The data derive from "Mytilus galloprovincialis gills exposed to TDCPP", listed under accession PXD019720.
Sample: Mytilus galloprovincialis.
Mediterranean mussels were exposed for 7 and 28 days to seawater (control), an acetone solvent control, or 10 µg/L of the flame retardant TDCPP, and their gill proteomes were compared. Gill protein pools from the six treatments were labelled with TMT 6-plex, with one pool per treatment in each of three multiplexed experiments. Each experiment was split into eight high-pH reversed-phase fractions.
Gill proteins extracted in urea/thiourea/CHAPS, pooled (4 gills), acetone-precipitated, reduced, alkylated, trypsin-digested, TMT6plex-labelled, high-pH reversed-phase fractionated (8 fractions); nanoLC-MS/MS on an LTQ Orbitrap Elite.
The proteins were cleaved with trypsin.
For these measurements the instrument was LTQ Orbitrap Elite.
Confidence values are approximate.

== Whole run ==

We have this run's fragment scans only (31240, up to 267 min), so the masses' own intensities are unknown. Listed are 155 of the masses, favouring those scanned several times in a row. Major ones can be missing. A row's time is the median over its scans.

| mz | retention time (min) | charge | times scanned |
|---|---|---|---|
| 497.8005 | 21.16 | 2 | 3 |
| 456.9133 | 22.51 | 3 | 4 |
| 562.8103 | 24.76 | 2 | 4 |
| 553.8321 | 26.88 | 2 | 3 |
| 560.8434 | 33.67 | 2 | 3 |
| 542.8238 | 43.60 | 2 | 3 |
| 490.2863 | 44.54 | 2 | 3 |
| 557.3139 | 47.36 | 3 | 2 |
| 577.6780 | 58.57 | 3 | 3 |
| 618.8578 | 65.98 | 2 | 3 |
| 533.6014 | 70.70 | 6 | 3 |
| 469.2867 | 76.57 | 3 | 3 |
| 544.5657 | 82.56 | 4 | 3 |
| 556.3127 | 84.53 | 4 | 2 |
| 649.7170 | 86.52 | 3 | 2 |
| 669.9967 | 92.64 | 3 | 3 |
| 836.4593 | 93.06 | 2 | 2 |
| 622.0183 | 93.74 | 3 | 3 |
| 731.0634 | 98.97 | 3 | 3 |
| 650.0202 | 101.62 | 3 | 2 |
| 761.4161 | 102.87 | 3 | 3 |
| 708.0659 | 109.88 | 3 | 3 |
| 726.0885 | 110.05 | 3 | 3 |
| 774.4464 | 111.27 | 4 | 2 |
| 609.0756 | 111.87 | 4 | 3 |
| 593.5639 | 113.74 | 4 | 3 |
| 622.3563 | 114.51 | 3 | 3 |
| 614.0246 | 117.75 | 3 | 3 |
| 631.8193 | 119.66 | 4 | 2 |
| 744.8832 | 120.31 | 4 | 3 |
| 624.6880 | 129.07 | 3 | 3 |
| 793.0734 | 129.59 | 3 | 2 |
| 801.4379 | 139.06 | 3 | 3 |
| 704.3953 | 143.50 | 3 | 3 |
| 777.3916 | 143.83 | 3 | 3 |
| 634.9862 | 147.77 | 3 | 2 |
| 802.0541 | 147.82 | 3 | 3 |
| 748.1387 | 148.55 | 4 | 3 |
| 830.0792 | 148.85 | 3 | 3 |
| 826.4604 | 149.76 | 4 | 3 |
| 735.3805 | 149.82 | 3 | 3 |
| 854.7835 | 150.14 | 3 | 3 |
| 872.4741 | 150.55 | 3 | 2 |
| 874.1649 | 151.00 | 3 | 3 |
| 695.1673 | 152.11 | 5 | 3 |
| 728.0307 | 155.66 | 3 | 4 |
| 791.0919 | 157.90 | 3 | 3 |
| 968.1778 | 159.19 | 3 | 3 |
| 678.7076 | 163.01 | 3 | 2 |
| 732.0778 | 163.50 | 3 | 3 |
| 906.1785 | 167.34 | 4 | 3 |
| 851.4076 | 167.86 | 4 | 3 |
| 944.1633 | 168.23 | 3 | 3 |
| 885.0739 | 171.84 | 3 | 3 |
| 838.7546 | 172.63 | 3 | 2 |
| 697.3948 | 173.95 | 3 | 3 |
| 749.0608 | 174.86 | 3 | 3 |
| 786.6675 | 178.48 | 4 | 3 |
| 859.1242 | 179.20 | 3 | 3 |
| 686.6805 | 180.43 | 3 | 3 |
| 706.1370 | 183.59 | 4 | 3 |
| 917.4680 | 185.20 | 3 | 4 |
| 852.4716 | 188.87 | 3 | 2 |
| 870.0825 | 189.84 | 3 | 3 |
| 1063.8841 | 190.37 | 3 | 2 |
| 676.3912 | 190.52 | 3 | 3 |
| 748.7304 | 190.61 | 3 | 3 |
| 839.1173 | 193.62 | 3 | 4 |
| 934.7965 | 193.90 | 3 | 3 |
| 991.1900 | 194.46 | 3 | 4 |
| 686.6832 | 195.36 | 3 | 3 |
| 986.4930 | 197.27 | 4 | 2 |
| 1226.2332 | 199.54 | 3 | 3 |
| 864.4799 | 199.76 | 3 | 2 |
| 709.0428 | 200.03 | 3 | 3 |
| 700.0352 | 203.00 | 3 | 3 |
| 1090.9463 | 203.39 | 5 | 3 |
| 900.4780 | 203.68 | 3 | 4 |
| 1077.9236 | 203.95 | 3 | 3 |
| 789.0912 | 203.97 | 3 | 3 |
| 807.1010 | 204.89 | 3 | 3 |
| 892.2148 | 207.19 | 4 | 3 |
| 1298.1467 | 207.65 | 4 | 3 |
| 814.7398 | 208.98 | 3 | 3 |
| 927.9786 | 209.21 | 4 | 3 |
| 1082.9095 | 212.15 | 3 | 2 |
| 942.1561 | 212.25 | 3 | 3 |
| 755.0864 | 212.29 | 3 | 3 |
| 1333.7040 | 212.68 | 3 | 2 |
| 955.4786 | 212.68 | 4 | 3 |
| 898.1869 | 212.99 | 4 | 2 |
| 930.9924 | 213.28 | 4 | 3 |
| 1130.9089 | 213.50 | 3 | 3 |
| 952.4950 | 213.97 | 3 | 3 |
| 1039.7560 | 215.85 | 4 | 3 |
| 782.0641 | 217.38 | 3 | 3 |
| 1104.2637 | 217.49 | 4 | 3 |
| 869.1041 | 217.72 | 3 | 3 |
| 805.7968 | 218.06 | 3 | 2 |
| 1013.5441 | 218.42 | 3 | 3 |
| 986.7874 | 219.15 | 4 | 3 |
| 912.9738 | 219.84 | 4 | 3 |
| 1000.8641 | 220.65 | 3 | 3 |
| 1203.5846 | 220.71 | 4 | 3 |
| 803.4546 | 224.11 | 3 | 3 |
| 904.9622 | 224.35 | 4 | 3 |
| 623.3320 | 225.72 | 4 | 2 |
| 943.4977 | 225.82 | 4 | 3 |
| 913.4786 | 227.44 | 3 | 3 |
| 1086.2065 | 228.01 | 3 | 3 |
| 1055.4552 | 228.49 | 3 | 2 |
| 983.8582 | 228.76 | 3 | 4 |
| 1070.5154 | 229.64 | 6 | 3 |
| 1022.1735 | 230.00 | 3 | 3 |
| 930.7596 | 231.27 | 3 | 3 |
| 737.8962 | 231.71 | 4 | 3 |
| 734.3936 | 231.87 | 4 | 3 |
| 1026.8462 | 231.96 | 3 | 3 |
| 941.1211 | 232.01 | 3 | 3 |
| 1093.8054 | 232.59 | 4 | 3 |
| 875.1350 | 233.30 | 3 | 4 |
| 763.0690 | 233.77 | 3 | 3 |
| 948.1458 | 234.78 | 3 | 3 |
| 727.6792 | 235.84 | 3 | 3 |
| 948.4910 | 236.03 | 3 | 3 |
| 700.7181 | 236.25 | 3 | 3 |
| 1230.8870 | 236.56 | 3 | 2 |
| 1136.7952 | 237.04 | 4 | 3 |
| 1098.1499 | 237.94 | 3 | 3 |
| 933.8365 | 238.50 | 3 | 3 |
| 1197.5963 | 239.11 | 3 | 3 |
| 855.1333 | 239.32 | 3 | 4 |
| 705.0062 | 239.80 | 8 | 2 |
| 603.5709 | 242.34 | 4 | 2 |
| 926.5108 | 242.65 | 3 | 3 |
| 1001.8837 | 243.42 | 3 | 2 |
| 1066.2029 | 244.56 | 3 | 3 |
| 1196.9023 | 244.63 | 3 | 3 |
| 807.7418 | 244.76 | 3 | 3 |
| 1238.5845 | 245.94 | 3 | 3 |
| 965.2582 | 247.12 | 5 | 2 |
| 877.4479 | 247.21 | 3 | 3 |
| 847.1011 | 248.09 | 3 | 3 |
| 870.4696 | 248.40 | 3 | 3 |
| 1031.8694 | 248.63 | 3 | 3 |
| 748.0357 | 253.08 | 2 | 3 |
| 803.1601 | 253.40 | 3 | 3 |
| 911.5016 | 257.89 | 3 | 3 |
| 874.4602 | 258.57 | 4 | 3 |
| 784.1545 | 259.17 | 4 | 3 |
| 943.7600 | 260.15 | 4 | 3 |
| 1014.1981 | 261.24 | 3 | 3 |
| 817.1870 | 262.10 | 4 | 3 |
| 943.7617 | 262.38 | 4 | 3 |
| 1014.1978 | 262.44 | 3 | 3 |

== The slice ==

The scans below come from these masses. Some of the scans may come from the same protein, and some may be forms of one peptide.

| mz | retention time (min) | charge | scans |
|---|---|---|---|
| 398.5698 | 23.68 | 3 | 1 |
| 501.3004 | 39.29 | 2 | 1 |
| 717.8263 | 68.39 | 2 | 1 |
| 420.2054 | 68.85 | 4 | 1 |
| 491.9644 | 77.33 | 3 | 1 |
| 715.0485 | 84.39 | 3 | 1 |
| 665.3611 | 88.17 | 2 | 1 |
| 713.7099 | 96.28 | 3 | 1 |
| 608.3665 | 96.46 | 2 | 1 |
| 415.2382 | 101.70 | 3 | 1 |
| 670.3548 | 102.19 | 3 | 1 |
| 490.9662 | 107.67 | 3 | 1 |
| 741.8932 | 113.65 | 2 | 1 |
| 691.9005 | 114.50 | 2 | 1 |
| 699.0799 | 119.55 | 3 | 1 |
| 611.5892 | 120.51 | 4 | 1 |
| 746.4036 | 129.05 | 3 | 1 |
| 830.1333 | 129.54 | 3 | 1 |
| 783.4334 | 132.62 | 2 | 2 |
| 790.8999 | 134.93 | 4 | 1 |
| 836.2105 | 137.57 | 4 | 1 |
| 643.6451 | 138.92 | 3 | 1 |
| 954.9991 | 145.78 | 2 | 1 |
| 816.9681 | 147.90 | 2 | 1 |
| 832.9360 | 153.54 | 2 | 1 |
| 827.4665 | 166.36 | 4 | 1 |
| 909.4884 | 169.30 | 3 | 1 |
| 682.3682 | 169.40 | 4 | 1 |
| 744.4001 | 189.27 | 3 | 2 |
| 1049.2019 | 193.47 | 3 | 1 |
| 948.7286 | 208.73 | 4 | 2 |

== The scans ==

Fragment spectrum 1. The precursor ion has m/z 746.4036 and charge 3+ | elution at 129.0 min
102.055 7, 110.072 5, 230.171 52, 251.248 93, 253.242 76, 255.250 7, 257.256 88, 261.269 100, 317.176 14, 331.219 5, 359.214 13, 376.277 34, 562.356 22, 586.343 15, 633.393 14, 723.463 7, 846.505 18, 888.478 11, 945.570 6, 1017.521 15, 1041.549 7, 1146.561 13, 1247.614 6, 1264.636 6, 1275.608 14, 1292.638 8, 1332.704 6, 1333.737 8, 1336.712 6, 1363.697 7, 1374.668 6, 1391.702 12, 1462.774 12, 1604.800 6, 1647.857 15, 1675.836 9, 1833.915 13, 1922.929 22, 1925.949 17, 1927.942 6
Top hit: [+229.1629]-EINYREEEVVNAWK[+229.1629]
Probability correct: 0.99
Explained peaks:
102.055	Imm-E
230.171	intact tag
331.219	a1
359.214	b1
376.277	y1
562.356	y2
586.343	b3
633.393	y3
846.505	y5
888.478	b5-NH3
945.570	y6
1017.521	b6-NH3
1146.561	b7-NH3
1264.636	a8
1275.608	b8-NH3
1292.638	b8
1332.704	y9
1374.668	b9-NH3
1391.702	b9
1604.800	b11
1647.857	a12
1675.836	b12

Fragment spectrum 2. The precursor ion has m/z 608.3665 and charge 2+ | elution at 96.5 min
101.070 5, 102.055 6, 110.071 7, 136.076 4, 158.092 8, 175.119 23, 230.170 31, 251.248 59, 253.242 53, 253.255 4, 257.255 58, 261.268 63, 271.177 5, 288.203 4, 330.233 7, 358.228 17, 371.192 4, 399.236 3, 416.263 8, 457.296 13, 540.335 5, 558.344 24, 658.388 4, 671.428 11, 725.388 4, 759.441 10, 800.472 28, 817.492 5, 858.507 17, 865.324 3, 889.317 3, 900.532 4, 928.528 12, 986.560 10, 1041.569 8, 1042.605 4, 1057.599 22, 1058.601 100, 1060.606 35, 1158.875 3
Top hit: [+229.1629]-QVTLEQLR
Probability correct: 0.99
Explained peaks:
101.070	Imm-Q
102.055	Imm-E
158.092	y1-NH3
175.119	y1
230.170	intact tag
271.177	y2-NH3
288.203	y2
330.233	a1
358.228	b1
371.192	internal LEQ
399.236	y3-NH3
416.263	y3
457.296	b2
540.335	b3-H2O
558.344	b3
658.388	y5
671.428	b4
759.441	y6
800.472	b5
858.507	y7
900.532	a6
928.528	b6

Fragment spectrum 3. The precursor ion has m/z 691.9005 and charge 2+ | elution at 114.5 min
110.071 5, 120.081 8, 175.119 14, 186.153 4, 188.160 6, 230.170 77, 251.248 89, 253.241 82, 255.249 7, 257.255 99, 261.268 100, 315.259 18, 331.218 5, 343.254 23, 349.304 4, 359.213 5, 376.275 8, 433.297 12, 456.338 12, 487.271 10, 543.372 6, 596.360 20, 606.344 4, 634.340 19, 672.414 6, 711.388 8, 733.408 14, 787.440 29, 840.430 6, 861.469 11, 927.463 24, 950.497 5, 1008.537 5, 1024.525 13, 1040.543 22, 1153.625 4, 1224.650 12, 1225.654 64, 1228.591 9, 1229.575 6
Top hit: [+229.1629]-LLSEDYGK[+229.1629]
Probability correct: 0.99
Explained peaks:
230.170	intact tag
315.259	a1
343.254	b1
376.275	y1
433.297	y2
456.338	b2
543.372	b3
596.360	y3
672.414	b4
711.388	y4
787.440	b5
840.430	y5
927.463	y6
950.497	b6
1040.543	y7
Looks chimeric with: [+229.1629]-EQFVQFAER (2+), giving y1 175.119, b2 487.271, b3 634.340, b4 733.408, b5 861.469, b6 1008.537, y8 1024.525

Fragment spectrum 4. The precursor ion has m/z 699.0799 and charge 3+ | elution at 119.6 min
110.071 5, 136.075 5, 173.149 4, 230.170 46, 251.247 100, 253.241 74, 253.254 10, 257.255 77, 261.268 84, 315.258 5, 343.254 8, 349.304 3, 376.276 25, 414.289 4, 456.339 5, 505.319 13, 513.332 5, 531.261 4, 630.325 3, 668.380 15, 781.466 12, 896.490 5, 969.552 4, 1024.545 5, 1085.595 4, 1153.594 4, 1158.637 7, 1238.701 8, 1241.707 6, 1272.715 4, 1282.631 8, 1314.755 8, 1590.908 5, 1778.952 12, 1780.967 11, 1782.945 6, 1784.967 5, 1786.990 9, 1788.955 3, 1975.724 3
Top hit: [+229.1629]-ILK[+229.1629]EEQDLYEK[+229.1629]
Probability correct: 0.99
Explained peaks:
136.075	Imm-Y
230.170	intact tag
315.258	a1
343.254	b1
376.276	y1
456.339	b2
505.319	y2
668.380	y3
781.466	y4
896.490	y5
1024.545	y6
1153.594	y7
1282.631	y8
1314.755	b7
1590.908	b9

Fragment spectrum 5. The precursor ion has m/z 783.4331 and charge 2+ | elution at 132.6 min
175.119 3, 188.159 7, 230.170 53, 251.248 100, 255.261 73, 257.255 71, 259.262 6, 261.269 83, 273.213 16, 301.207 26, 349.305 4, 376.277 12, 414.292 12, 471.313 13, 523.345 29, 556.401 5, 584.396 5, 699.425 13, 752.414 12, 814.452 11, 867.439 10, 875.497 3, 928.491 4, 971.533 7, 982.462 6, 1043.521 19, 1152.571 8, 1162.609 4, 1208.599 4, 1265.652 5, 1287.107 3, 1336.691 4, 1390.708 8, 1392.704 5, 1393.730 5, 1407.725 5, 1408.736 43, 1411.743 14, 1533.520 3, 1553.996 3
Top hit: [+229.1629]-ALGLDDNDFK[+229.1629]
Probability correct: 0.99
Explained peaks:
230.170	intact tag
273.213	a1
301.207	b1
376.277	y1
414.292	b2
471.313	b3
523.345	y2
556.401	a4
584.396	b4
699.425	b5
752.414	y4
814.452	b6
867.439	y5
928.491	b7
982.462	y6
1043.521	b8
1152.571	y8
1265.652	y9

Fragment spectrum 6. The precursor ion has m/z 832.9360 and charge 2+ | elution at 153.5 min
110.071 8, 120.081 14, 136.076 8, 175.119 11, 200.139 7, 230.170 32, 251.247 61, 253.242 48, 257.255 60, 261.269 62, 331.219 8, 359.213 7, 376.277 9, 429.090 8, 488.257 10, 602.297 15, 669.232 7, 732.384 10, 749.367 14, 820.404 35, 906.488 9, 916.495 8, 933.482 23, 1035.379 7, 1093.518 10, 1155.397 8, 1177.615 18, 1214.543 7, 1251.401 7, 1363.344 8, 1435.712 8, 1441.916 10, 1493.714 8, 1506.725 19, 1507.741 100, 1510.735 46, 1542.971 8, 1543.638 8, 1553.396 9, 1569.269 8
Top hit: [+229.1629]-EENFAIC[+57.0215]LNLGR
Probability correct: 0.95
Explained peaks:
120.081	Imm-F
175.119	y1
230.170	intact tag
331.219	a1
359.213	b1
488.257	b2
602.297	b3
732.384	y6
749.367	b4
820.404	b5
916.495	y8
933.482	b6
1093.518	b7
1177.615	y10

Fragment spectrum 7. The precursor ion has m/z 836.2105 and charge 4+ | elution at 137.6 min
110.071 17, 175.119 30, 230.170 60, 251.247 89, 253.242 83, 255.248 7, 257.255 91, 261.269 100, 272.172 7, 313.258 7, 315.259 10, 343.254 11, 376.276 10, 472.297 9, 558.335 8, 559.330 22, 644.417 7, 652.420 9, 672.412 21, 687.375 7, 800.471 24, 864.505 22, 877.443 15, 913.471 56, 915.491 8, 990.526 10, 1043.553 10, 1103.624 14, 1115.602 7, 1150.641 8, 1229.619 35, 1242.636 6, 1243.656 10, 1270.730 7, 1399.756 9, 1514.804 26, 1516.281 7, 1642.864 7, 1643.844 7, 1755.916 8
Top hit: [+229.1629]-LESLQNEADK[+229.1629]LQDEK[+229.1629]PEEAQAIR
Probability correct: 0.99
Explained peaks:
175.119	y1
230.170	intact tag
315.259	a1
343.254	b1
472.297	b2
558.335	y5
559.330	b3
644.417	a4
672.412	b4
687.375	y6
800.471	b5
913.471	y8
1043.553	b7
1229.619	b9
1270.730	y9
1399.756	y10
1514.804	y11
1642.864	y12

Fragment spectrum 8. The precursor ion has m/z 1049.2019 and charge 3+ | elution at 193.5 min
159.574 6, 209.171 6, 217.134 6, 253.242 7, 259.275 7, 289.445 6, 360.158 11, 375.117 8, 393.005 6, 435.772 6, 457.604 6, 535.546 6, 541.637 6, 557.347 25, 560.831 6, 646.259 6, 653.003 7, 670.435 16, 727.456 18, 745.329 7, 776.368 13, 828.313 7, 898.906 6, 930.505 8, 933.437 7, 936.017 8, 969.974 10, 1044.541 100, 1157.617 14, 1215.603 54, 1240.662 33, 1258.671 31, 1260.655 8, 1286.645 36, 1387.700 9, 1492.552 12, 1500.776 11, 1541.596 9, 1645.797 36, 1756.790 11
Top hit: [+229.1629]-IVDIGSDDITIEPFDAPGTAIHSVYDR
Probability correct: 0.90
Explained peaks:
360.158	internal PFD
375.117	internal GSDD
557.347	b3
670.435	b4
727.456	b5
776.368	y6
1044.541	b8
1157.617	b9
1215.603	y11
1240.662	b10-H2O
1258.671	b10
1286.645	y12
1645.797	y15

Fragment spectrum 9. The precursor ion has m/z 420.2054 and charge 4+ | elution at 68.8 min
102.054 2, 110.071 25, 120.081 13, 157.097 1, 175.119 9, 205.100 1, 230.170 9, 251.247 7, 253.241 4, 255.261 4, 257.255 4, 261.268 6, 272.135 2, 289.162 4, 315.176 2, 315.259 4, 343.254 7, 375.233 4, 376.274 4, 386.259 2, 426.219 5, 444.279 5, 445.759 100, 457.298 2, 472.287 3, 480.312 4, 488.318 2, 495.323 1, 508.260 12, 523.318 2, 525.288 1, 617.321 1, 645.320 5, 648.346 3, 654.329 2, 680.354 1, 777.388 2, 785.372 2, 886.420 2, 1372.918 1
Top hit: [+229.1629]-YDHFTMEVHNR
Probability correct: 0.99
Explained peaks:
102.054	Imm-E
110.071	Imm-H
120.081	Imm-F
175.119	y1
205.100	y3-NH3 2+
230.170	intact tag
272.135	y2-NH3
289.162	y2
426.219	y3
508.260	b2
525.288	y4
617.321	a3
645.320	b3
654.329	y5
785.372	y6
886.420	y7

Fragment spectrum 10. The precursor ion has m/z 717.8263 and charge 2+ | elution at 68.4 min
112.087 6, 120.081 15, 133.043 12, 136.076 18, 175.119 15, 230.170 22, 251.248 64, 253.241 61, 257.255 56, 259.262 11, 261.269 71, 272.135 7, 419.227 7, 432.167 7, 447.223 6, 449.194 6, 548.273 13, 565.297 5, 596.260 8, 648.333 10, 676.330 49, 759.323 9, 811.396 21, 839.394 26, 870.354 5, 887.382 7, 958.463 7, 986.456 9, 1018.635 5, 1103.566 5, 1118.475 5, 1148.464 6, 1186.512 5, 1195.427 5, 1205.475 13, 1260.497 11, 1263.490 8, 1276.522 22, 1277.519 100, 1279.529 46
Top hit: [+229.1629]-GC[+57.0215]TQYFC[+57.0215]NR
Probability correct: 0.99
Explained peaks:
112.087	Imm-R-NH3
120.081	Imm-F
133.043	Imm-C(cam)
136.076	Imm-Y
175.119	y1
230.170	intact tag
272.135	y2-NH3
419.227	a2
432.167	y3-NH3
447.223	b2
449.194	y3
548.273	b3
596.260	y4
648.333	a4
676.330	b4
759.323	y5
811.396	a5
839.394	b5
870.354	y6-NH3
887.382	y6
958.463	a6
986.456	b6
1148.464	y8

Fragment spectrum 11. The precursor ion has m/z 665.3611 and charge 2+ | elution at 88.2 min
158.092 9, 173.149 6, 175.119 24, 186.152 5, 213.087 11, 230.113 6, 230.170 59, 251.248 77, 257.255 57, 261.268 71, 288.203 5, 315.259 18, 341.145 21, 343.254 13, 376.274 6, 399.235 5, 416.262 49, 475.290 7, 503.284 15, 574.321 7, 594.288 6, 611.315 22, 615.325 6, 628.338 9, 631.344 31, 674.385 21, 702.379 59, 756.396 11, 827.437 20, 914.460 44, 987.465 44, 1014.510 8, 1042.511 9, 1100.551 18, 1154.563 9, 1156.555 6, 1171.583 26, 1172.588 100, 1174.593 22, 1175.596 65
Top hit: [+229.1629]-LC[+57.0215]AGAPDQLR
Probability correct: 0.99
Explained peaks:
158.092	y1-NH3
175.119	y1
230.170	intact tag
288.203	y2
315.259	a1
341.145	internal PDQ
343.254	b1
399.235	y3-NH3
416.262	y3
475.290	a2
503.284	b2
574.321	b3
611.315	y5-NH3
628.338	y5
631.344	b4
674.385	a5
702.379	b5
756.396	y7
827.437	y8
914.460	b7
987.465	y9
1042.511	b8

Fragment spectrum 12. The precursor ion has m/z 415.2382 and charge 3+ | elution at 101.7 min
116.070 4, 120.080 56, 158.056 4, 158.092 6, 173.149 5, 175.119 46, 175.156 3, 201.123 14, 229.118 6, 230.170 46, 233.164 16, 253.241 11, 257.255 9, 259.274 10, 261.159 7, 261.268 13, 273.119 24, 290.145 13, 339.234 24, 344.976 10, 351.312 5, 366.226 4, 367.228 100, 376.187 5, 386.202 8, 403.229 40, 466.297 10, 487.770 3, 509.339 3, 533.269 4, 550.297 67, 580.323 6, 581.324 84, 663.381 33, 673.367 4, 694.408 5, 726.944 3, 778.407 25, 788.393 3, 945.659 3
Top hit: [+229.1629]-HVDIFLDR
Probability correct: 0.99
Explained peaks:
120.080	Imm-F
158.092	y1-NH3
175.119	y1
201.123	internal DI-CO
229.118	internal DI
230.170	intact tag
233.164	internal IF-CO
261.159	internal IF
273.119	y2-NH3
290.145	y2
339.234	a1
367.228	b1
376.187	internal DIF
386.202	y3-NH3
403.229	y3
466.297	b2
533.269	y4-NH3
550.297	y4
581.324	b3
663.381	y5
694.408	b4
778.407	y6

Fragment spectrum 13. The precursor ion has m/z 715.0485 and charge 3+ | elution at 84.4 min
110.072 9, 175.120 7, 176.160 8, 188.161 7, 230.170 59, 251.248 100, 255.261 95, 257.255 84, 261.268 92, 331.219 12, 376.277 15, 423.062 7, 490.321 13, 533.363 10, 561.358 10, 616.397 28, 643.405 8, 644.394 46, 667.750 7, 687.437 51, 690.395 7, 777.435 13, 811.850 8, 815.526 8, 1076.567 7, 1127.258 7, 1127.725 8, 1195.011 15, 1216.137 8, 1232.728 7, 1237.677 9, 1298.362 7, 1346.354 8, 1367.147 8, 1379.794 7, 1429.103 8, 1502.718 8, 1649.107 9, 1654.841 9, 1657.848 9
Top hit: [+229.1629]-K[+229.1629]VEC[+57.0215]FDESEANK[+229.1629]
Probability correct: 0.90
Explained peaks:
230.170	intact tag
376.277	y1
490.321	y2
561.358	y3
690.395	y4
777.435	y5
1237.677	b6

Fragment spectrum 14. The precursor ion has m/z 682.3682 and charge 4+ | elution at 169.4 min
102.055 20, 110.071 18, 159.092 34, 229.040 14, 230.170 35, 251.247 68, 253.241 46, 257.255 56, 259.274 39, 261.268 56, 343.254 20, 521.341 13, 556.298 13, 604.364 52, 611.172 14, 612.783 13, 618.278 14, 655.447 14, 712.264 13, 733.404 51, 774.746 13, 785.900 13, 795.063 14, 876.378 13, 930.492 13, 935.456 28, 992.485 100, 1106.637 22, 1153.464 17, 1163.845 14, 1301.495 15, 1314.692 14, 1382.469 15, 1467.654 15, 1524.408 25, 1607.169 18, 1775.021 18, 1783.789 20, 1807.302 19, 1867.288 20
Top hit: [+229.1629]-LFNESDGVETWIDEK[+229.1629]EK[+229.1629]
Probability correct: 0.90
Explained peaks:
102.055	Imm-E
159.092	Imm-W
230.170	intact tag
343.254	b1
604.364	b3
733.404	b4
935.456	b6
992.485	b7
1106.637	y5

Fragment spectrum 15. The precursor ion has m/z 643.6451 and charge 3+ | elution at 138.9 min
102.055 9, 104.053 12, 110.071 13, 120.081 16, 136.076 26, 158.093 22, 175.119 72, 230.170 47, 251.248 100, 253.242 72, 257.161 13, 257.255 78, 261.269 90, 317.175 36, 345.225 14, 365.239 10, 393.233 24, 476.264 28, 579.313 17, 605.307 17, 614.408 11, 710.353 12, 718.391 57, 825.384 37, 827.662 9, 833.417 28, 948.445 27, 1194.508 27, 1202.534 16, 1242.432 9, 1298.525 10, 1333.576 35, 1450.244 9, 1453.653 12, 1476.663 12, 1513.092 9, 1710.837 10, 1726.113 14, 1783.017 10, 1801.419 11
Top hit: [+229.1629]-YWMDRDDLEMAVR
Probability correct: 0.99
Explained peaks:
102.055	Imm-E
104.053	Imm-M
136.076	Imm-Y
158.093	y1-NH3
175.119	y1
230.170	intact tag
257.161	y2-NH3
345.225	y3
365.239	a1
393.233	b1
476.264	y4
579.313	b2
605.307	y5
710.353	b3
718.391	y6
825.384	b4
833.417	y7
948.445	y8
1194.508	b7-NH3
1333.576	y11-NH3
1453.653	b9

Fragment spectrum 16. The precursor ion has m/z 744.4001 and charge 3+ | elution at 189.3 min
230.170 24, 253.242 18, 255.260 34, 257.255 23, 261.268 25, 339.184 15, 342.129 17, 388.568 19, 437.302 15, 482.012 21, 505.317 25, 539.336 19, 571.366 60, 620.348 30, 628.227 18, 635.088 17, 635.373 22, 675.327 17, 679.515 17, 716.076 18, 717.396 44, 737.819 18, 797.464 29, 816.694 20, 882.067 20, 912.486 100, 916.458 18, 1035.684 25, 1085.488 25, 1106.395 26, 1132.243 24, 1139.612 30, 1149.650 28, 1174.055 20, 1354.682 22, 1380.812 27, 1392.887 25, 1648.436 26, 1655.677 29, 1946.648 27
Top hit: [+229.1629]-LLDPEDINVEFPDEK[+229.1629]
Probability correct: 0.99
Explained peaks:
230.170	intact tag
342.129	internal DPE
505.317	y2
571.366	b3
620.348	y3
717.396	y4
797.464	b5
912.486	b6
1139.612	b8

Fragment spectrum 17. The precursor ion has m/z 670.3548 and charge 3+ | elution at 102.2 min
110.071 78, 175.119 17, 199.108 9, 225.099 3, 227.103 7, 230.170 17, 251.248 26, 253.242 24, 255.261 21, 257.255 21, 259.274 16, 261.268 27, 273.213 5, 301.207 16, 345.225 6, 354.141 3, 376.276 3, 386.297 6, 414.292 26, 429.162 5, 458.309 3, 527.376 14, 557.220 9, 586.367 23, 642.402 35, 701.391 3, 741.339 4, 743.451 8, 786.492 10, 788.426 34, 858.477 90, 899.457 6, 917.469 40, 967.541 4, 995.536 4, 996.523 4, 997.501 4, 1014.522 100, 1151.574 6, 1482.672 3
Top hit: [+229.1629]-ALIDTDHPESDQIAVR
Probability correct: 0.99
Explained peaks:
110.071	Imm-H
175.119	y1
199.108	internal PE-CO
227.103	internal PE
230.170	intact tag
273.213	a1
301.207	b1
345.225	y3
354.141	internal TDH
386.297	a2
414.292	b2
429.162	internal PESD
458.309	y4
527.376	b3
557.220	internal PESDQ
586.367	y5
642.402	b4
701.391	y6
743.451	b5
788.426	y7
858.477	b6
899.457	y8-H2O
917.469	y8
967.541	a7
995.536	b7
997.501	y9-NH3
1014.522	y9
1151.574	y10
1482.672	y13

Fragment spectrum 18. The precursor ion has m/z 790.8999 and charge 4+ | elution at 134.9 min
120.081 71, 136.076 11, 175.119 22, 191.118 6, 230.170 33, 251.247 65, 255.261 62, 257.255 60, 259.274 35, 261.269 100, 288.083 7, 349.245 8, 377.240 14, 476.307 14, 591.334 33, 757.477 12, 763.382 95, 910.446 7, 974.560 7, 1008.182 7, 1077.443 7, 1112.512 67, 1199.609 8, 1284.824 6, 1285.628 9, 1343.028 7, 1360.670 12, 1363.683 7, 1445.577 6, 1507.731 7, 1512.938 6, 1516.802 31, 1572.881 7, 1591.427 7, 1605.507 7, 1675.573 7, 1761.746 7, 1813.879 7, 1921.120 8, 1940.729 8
Top hit: [+229.1629]-FVDGDFSDVGGYRPC[+57.0215]EQEVIK[+229.1629]ER
Probability correct: 0.90
Explained peaks:
120.081	Imm-F
136.076	Imm-Y
175.119	y1
230.170	intact tag
288.083	internal DGD
349.245	a1
377.240	b1
476.307	b2
591.334	b3
757.477	y4-NH3
763.382	b5
910.446	b6
1112.512	b8
1199.609	y18 2+
1285.628	y20 2+
1516.802	y10

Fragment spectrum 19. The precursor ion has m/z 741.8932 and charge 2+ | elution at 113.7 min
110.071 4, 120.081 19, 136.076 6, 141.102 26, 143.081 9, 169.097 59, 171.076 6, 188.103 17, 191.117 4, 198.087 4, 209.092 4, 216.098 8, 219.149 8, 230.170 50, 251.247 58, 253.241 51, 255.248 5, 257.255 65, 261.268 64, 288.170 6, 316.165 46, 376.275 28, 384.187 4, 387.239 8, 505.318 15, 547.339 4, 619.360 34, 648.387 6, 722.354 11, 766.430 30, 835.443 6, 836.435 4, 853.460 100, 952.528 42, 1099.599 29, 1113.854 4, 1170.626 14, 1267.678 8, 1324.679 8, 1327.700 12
Top hit: NTPAFVSFNEK[+229.1629]
Probability correct: 0.99
Explained peaks:
120.081	Imm-F
141.102	internal PA-CO
169.097	internal PA
188.103	a2
198.087	b2-H2O
216.098	b2
230.170	intact tag
316.165	internal PAF
376.275	y1
384.187	b4
505.318	y2
619.360	y3
766.430	y4
835.443	y5-H2O
836.435	y5-NH3
853.460	y5
952.528	y6
1099.599	y7
1170.626	y8
1267.678	y9

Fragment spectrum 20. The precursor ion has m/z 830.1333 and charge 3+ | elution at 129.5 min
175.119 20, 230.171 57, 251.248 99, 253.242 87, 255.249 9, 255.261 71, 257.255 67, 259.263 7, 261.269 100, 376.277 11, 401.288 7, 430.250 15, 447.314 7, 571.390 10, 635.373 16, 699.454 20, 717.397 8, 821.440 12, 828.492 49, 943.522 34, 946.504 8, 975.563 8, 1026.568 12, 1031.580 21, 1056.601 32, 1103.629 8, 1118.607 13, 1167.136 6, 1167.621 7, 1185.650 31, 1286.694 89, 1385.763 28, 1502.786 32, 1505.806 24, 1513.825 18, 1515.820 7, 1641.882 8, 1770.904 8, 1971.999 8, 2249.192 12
Top hit: [+229.1629]-MK[+229.1629]EQQVTELDEQAVILR
Probability correct: 0.99
Explained peaks:
175.119	y1
230.171	intact tag
401.288	y3
571.390	y5
699.454	y6
821.440	y14 2+
828.492	y7
943.522	y8
975.563	b4
1056.601	y9
1103.629	b5
1185.650	y10
1286.694	y11
1385.763	y12
1513.825	y13
1641.882	y14
1770.904	y15
1971.999	b13-NH3

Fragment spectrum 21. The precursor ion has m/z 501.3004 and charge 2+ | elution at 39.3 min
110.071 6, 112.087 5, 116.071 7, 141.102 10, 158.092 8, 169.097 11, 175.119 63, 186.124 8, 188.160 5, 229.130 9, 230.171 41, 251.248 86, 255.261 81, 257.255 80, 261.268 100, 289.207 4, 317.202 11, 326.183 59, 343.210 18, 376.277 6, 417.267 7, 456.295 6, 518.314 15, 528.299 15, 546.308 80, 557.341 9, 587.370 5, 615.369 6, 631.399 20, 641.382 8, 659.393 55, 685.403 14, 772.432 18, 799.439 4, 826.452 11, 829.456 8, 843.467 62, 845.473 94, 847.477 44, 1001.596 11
Top hit: [+229.1629]-SQTLPAR
Probability correct: 0.98
Explained peaks:
112.087	Imm-R-NH3
158.092	y1-NH3
175.119	y1
229.130	y2-NH3
230.171	intact tag
289.207	a1
317.202	b1
326.183	y3-NH3
343.210	y3
417.267	a2
456.295	y4
518.314	a3
528.299	b3-H2O
546.308	b3
557.341	y5
631.399	a4
641.382	b4-H2O
659.393	b4
685.403	y6
1001.596	p

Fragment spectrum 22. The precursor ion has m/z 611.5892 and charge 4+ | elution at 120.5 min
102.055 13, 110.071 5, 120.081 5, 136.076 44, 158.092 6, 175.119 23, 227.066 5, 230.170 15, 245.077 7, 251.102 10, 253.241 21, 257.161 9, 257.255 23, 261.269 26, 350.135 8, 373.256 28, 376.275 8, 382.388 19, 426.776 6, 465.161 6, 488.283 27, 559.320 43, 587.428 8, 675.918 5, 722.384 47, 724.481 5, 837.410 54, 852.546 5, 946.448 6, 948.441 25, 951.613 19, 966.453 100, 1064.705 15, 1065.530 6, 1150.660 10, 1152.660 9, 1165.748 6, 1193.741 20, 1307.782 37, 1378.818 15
Top hit: [+229.1629]-K[+229.1629]HQVLENAVEDYADVVR
Probability correct: 0.99
Explained peaks:
102.055	Imm-E
110.071	Imm-H
136.076	Imm-Y
158.092	y1-NH3
175.119	y1
227.066	internal ED-H2O
230.170	intact tag
245.077	internal ED
257.161	y2-NH3
350.135	internal DYA
373.256	y3
426.776	b3 2+
465.161	internal DYAD
488.283	y4
559.320	y5
587.428	b1
722.384	y6
724.481	b2
837.410	y7
852.546	b3
948.441	y8-H2O
951.613	b4
966.453	y8
1064.705	b5
1065.530	y9
1165.748	a6
1193.741	b6
1307.782	b7
1378.818	b8

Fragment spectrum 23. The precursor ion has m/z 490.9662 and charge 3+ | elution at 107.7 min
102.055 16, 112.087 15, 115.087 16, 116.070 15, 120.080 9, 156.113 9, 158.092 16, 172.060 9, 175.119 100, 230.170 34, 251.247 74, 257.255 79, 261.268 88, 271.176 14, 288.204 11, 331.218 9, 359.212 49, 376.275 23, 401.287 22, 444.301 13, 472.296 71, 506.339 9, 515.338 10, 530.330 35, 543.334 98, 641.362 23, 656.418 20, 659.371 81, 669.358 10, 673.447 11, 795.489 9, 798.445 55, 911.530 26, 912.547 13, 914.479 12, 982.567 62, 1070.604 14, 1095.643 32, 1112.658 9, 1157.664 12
Top hit: [+229.1629]-ELALREELIR
Probability correct: 0.99
Explained peaks:
102.055	Imm-E
112.087	Imm-R-NH3
158.092	y1-NH3
175.119	y1
230.170	intact tag
271.176	y2-NH3
288.204	y2
331.218	a1
359.212	b1
401.287	y3
444.301	a2
472.296	b2
515.338	a3
530.330	y4
543.334	b3
641.362	y5-H2O
656.418	b4
659.371	y5
795.489	b5-NH3
798.445	y6-NH3
911.530	y7-NH3
982.567	y8-NH3
1070.604	b7
1095.643	y9-NH3

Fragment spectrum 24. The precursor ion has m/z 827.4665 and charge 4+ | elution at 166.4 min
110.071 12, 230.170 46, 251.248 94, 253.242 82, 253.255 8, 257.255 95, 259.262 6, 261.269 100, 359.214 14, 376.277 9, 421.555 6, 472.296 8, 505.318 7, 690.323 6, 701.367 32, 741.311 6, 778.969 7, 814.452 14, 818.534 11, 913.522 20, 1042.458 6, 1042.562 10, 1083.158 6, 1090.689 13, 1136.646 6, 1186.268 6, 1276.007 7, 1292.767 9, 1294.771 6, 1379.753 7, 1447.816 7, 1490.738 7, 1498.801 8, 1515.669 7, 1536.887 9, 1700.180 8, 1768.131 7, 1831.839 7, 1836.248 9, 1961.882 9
Top hit: [+229.1629]-EINDLVEK[+229.1629]ENQMIMADK[+229.1629]LEK[+229.1629]
Probability correct: 0.99
Explained peaks:
230.170	intact tag
359.214	b1
376.277	y1
472.296	b2
505.318	y2
701.367	b4
814.452	b5
913.522	b6
1042.562	b7
1090.689	y5
1292.767	y7
1536.887	y9

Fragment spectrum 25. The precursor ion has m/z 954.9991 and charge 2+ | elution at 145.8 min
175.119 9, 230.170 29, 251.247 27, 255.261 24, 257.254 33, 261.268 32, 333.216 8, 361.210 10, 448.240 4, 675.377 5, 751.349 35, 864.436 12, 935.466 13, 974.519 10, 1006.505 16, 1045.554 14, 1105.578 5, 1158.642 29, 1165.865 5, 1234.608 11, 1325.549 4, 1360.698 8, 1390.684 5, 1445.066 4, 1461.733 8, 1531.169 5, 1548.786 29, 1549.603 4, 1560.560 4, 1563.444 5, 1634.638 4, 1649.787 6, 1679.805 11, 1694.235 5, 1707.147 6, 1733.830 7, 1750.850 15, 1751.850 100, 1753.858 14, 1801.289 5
Top hit: [+229.1629]-MSTSDLAAVEIVGGSSR
Probability correct: 0.99
Explained peaks:
175.119	y1
230.170	intact tag
333.216	a1
361.210	b1
448.240	b2
675.377	y7
751.349	b5
864.436	b6
935.466	b7
974.519	y10
1006.505	b8
1045.554	y11
1105.578	b9
1158.642	y12
1234.608	b10
1360.698	y14
1461.733	y15
1548.786	y16

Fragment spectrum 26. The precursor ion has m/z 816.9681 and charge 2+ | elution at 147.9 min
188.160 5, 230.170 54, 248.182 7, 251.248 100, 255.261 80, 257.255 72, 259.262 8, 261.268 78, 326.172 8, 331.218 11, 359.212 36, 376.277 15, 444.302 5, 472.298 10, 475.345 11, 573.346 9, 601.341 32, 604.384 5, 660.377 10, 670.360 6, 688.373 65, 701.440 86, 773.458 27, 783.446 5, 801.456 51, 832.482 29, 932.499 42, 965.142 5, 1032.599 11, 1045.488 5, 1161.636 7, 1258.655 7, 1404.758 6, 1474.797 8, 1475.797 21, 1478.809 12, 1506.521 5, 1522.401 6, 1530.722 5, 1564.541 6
Top hit: [+229.1629]-ELESIMPEVK[+229.1629]
Probability correct: 0.99
Explained peaks:
230.170	intact tag
326.172	internal PEV
331.218	a1
359.212	b1
376.277	y1
444.302	a2
472.298	b2
475.345	y2
573.346	a3
601.341	b3
604.384	y3
660.377	a4
670.360	b4-H2O
688.373	b4
701.440	y4
773.458	a5
783.446	b5-H2O
801.456	b5
832.482	y5
932.499	b6
1032.599	y7
1161.636	y8

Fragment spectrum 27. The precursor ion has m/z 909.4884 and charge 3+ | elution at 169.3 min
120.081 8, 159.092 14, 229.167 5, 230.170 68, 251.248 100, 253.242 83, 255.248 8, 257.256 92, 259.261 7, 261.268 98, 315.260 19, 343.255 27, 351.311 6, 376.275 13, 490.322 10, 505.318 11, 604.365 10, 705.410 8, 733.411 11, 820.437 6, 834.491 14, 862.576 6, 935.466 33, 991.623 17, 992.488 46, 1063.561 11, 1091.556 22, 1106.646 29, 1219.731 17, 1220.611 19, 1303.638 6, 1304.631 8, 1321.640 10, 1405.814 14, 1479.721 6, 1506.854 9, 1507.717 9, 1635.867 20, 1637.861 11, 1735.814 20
Same neutral mass as scan 14, at another charge and at about the same time. Recurring here: that scan's b1, b3, b4, b6, b7 and y5.
Top hit: [+229.1629]-LFNESDGVETWIDEK[+229.1629]EK[+229.1629]
Probability correct: 0.99
Explained peaks:
120.081	Imm-F
159.092	Imm-W
230.170	intact tag
315.260	a1
343.255	b1
376.275	y1
490.322	b2
505.318	y2
604.365	b3
705.410	a4
733.411	b4
820.437	b5
862.576	y3
935.466	b6
991.623	y4
992.488	b7
1063.561	a8
1091.556	b8
1106.646	y5
1219.731	y6
1220.611	b9
1303.638	b10-H2O
1304.631	b10-NH3
1321.640	b10
1405.814	y7
1479.721	a11
1506.854	y8
1507.717	b11

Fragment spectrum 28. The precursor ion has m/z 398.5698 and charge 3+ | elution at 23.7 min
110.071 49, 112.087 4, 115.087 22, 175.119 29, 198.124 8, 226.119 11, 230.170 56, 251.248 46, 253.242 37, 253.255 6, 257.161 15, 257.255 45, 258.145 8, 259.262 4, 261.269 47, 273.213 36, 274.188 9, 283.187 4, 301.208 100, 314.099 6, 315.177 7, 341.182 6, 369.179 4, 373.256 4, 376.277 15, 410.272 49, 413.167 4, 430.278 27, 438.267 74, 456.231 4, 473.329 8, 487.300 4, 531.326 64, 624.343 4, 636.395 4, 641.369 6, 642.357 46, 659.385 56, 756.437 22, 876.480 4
Top hit: [+229.1629]-AHPQTGVVR
Probability correct: 0.99
Explained peaks:
110.071	Imm-H
112.087	Imm-R-NH3
175.119	y1
198.124	internal PQ-CO
226.119	internal PQ
230.170	intact tag
257.161	y2-NH3
258.145	internal TGV
273.213	a1
274.188	y2
301.208	b1
373.256	y3
410.272	a2
430.278	y4
438.267	b2
531.326	y5
641.369	y6-H2O
642.357	y6-NH3
659.385	y6
756.437	y7

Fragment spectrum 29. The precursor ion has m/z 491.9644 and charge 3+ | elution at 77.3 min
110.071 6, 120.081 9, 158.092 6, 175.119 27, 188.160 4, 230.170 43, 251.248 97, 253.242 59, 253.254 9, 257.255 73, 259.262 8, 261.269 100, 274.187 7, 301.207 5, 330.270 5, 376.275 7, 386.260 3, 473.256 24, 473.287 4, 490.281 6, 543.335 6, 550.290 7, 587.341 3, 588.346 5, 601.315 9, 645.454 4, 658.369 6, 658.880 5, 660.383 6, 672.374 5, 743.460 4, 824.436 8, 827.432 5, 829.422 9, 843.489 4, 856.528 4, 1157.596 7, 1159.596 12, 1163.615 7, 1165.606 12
Top hit: [+229.1629]-AGDQLDK[+229.1629]LR
Probability correct: 0.90
Explained peaks:
158.092	y1-NH3
175.119	y1
230.170	intact tag
301.207	b1
473.256	b3
587.341	y8 2+
601.315	b4
645.454	y3
743.460	y4-NH3
829.422	b6

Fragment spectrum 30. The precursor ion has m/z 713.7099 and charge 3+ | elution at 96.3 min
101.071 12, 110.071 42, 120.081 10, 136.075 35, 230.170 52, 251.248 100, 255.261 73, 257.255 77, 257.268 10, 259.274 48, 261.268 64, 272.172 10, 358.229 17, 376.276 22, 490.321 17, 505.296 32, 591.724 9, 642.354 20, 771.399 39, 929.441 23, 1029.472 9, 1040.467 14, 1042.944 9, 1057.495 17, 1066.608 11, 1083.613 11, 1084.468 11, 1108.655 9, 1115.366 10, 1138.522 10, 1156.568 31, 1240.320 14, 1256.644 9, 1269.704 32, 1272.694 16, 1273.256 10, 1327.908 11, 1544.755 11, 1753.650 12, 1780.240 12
Top hit: [+229.1629]-QFHEIVVQATDQGANPR
Probability correct: 0.99
Explained peaks:
101.071	Imm-Q
110.071	Imm-H
120.081	Imm-F
230.170	intact tag
272.172	y2
358.229	b1
505.296	b2
642.354	b3
771.399	b4
929.441	y9
1040.467	y10-NH3
1057.495	y10
1156.568	y11

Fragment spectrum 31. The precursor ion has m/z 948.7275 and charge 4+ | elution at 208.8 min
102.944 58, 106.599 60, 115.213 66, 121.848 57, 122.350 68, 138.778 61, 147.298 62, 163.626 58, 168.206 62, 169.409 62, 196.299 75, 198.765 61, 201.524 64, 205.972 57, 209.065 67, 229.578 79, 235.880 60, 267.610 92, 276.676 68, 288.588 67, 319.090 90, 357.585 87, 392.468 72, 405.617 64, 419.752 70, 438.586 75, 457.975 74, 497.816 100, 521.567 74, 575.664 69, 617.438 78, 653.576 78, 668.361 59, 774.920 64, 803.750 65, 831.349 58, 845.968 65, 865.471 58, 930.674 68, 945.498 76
Top hit: no confident match

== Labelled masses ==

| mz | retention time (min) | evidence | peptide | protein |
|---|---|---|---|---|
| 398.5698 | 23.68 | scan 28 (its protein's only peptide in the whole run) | [+229.1629]-AHPQTGVVR | Nuclear pore complex protein Nup210 (A0A8B6F7I0) (rests on one peptide) |
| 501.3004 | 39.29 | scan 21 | [+229.1629]-SQTLPAR | Spectrin beta chain (A0A8B6DFY0) |
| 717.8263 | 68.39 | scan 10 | [+229.1629]-GC[+57.0215]TQYFC[+57.0215]NR | Myosin VI (A0A8B6H0Z6) |
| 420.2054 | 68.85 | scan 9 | [+229.1629]-YDHFTMEVHNR | Myosin VI (A0A8B6H0Z6) |
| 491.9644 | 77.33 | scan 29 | [+229.1629]-AGDQLDK[+229.1629]LR | Spectrin beta chain (A0A8B6DFY0) |
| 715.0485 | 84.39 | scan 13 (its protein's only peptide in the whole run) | [+229.1629]-K[+229.1629]VEC[+57.0215]FDESEANK[+229.1629] | non-specific serine/threonine protein kinase (A0A8B6G2K7) (rests on one peptide) |
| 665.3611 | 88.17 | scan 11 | [+229.1629]-LC[+57.0215]AGAPDQLR | Myosin VI (A0A8B6H0Z6) |
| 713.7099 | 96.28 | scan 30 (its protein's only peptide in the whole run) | [+229.1629]-QFHEIVVQATDQGANPR | Protocadherin Fat 4 (A0A8B6DLH2) (rests on one peptide) |
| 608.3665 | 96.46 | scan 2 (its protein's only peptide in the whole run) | [+229.1629]-QVTLEQLR | Coiled-coil domain-containing protein 6 (A0A8B6BTM7) (rests on one peptide) |
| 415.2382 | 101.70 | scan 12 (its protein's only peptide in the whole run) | [+229.1629]-HVDIFLDR | (S)-3-amino-2-methylpropionate transaminase (A0A8B6DME3) (rests on one peptide) |
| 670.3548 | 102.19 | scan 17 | [+229.1629]-ALIDTDHPESDQIAVR | Spectrin beta chain (A0A8B6DFY0) |
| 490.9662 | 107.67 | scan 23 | [+229.1629]-ELALREELIR | Spectrin beta chain (A0A8B6DFY0) |
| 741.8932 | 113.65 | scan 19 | NTPAFVSFNEK[+229.1629] | Heat shock 70kDa protein 4 (A0A8B6HQH7) |
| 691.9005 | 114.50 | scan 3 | [+229.1629]-LLSEDYGK[+229.1629] | Spectrin beta chain (A0A8B6DFY0) |
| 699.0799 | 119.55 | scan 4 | [+229.1629]-ILK[+229.1629]EEQDLYEK[+229.1629] | Myosin VI (A0A8B6H0Z6) |
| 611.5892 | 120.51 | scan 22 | [+229.1629]-K[+229.1629]HQVLENAVEDYADVVR | Spectrin beta chain (A0A8B6DFY0) |
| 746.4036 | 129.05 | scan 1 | [+229.1629]-EINYREEEVVNAWK[+229.1629] | Spectrin beta chain (A0A8B6DFY0) |
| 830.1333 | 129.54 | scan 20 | [+229.1629]-MK[+229.1629]EQQVTELDEQAVILR | Spectrin beta chain (A0A8B6DFY0) |
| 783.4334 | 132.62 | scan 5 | [+229.1629]-ALGLDDNDFK[+229.1629] | Myosin VI (A0A8B6H0Z6) |
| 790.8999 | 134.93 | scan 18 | [+229.1629]-FVDGDFSDVGGYRPC[+57.0215]EQEVIK[+229.1629]ER | Spectrin beta chain (A0A8B6DFY0) |
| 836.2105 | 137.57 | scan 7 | [+229.1629]-LESLQNEADK[+229.1629]LQDEK[+229.1629]PEEAQAIR | Spectrin beta chain (A0A8B6DFY0) |
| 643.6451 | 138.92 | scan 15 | [+229.1629]-YWMDRDDLEMAVR | MICOS complex subunit MIC60 (A0A8B6F587) |
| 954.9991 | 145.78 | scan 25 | [+229.1629]-MSTSDLAAVEIVGGSSR | Heat shock 70kDa protein 4 (A0A8B6HQH7) |
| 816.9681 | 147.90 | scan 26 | [+229.1629]-ELESIMPEVK[+229.1629] | MICOS complex subunit MIC60 (A0A8B6F587) |
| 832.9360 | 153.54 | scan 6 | [+229.1629]-EENFAIC[+57.0215]LNLGR | Spectrin beta chain (A0A8B6DFY0) |
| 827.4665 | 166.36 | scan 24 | [+229.1629]-EINDLVEK[+229.1629]ENQMIMADK[+229.1629]LEK[+229.1629] | Heat shock 70kDa protein 4 (A0A8B6HQH7) |
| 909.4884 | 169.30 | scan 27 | [+229.1629]-LFNESDGVETWIDEK[+229.1629]EK[+229.1629] | Spectrin beta chain (A0A8B6DFY0) |
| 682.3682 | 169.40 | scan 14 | [+229.1629]-LFNESDGVETWIDEK[+229.1629]EK[+229.1629] | Spectrin beta chain (A0A8B6DFY0) |
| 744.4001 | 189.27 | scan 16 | [+229.1629]-LLDPEDINVEFPDEK[+229.1629] | Spectrin beta chain (A0A8B6DFY0) |
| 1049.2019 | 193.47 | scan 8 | [+229.1629]-IVDIGSDDITIEPFDAPGTAIHSVYDR | Myosin VI (A0A8B6H0Z6) |
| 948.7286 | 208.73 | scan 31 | unlabelled | - |

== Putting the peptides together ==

- Scans 1, 3, 6, 7, 14, 16, 17, 18, 20, 21, 22, 23, 27 and 29: 13 peptides of Spectrin beta chain (MGAL_10B079156, A0A8B6DFY0). These scans cover residues 245-259, 402-411, 546-553, 589-611, 853-869, 1011-1033, 1263-1271, 1430-1446, 1632-1648, 1656-1671, 1880-1893, 1963-1974 and 2393-2399 of its 2419 residues.
- Scans 4, 5, 8, 9, 10 and 11: 6 peptides of Myosin VI (MGAL_10B023042, A0A8B6H0Z6). These scans cover residues 21-47, 252-261, 278-286, 490-500, 542-552 and 750-759 of its 1258 residues.
- Scans 15 and 26: 2 peptides of MICOS complex subunit MIC60 (MGAL_10B032260, A0A8B6F587). These scans cover residues 344-353 and 657-669 of its 715 residues.
- Scans 19, 24 and 25: 3 peptides of Heat shock 70kDa protein 4 (MGAL_10B001456, A0A8B6HQH7). These scans cover residues 33-43, 331-347 and 602-621 of its 652 residues.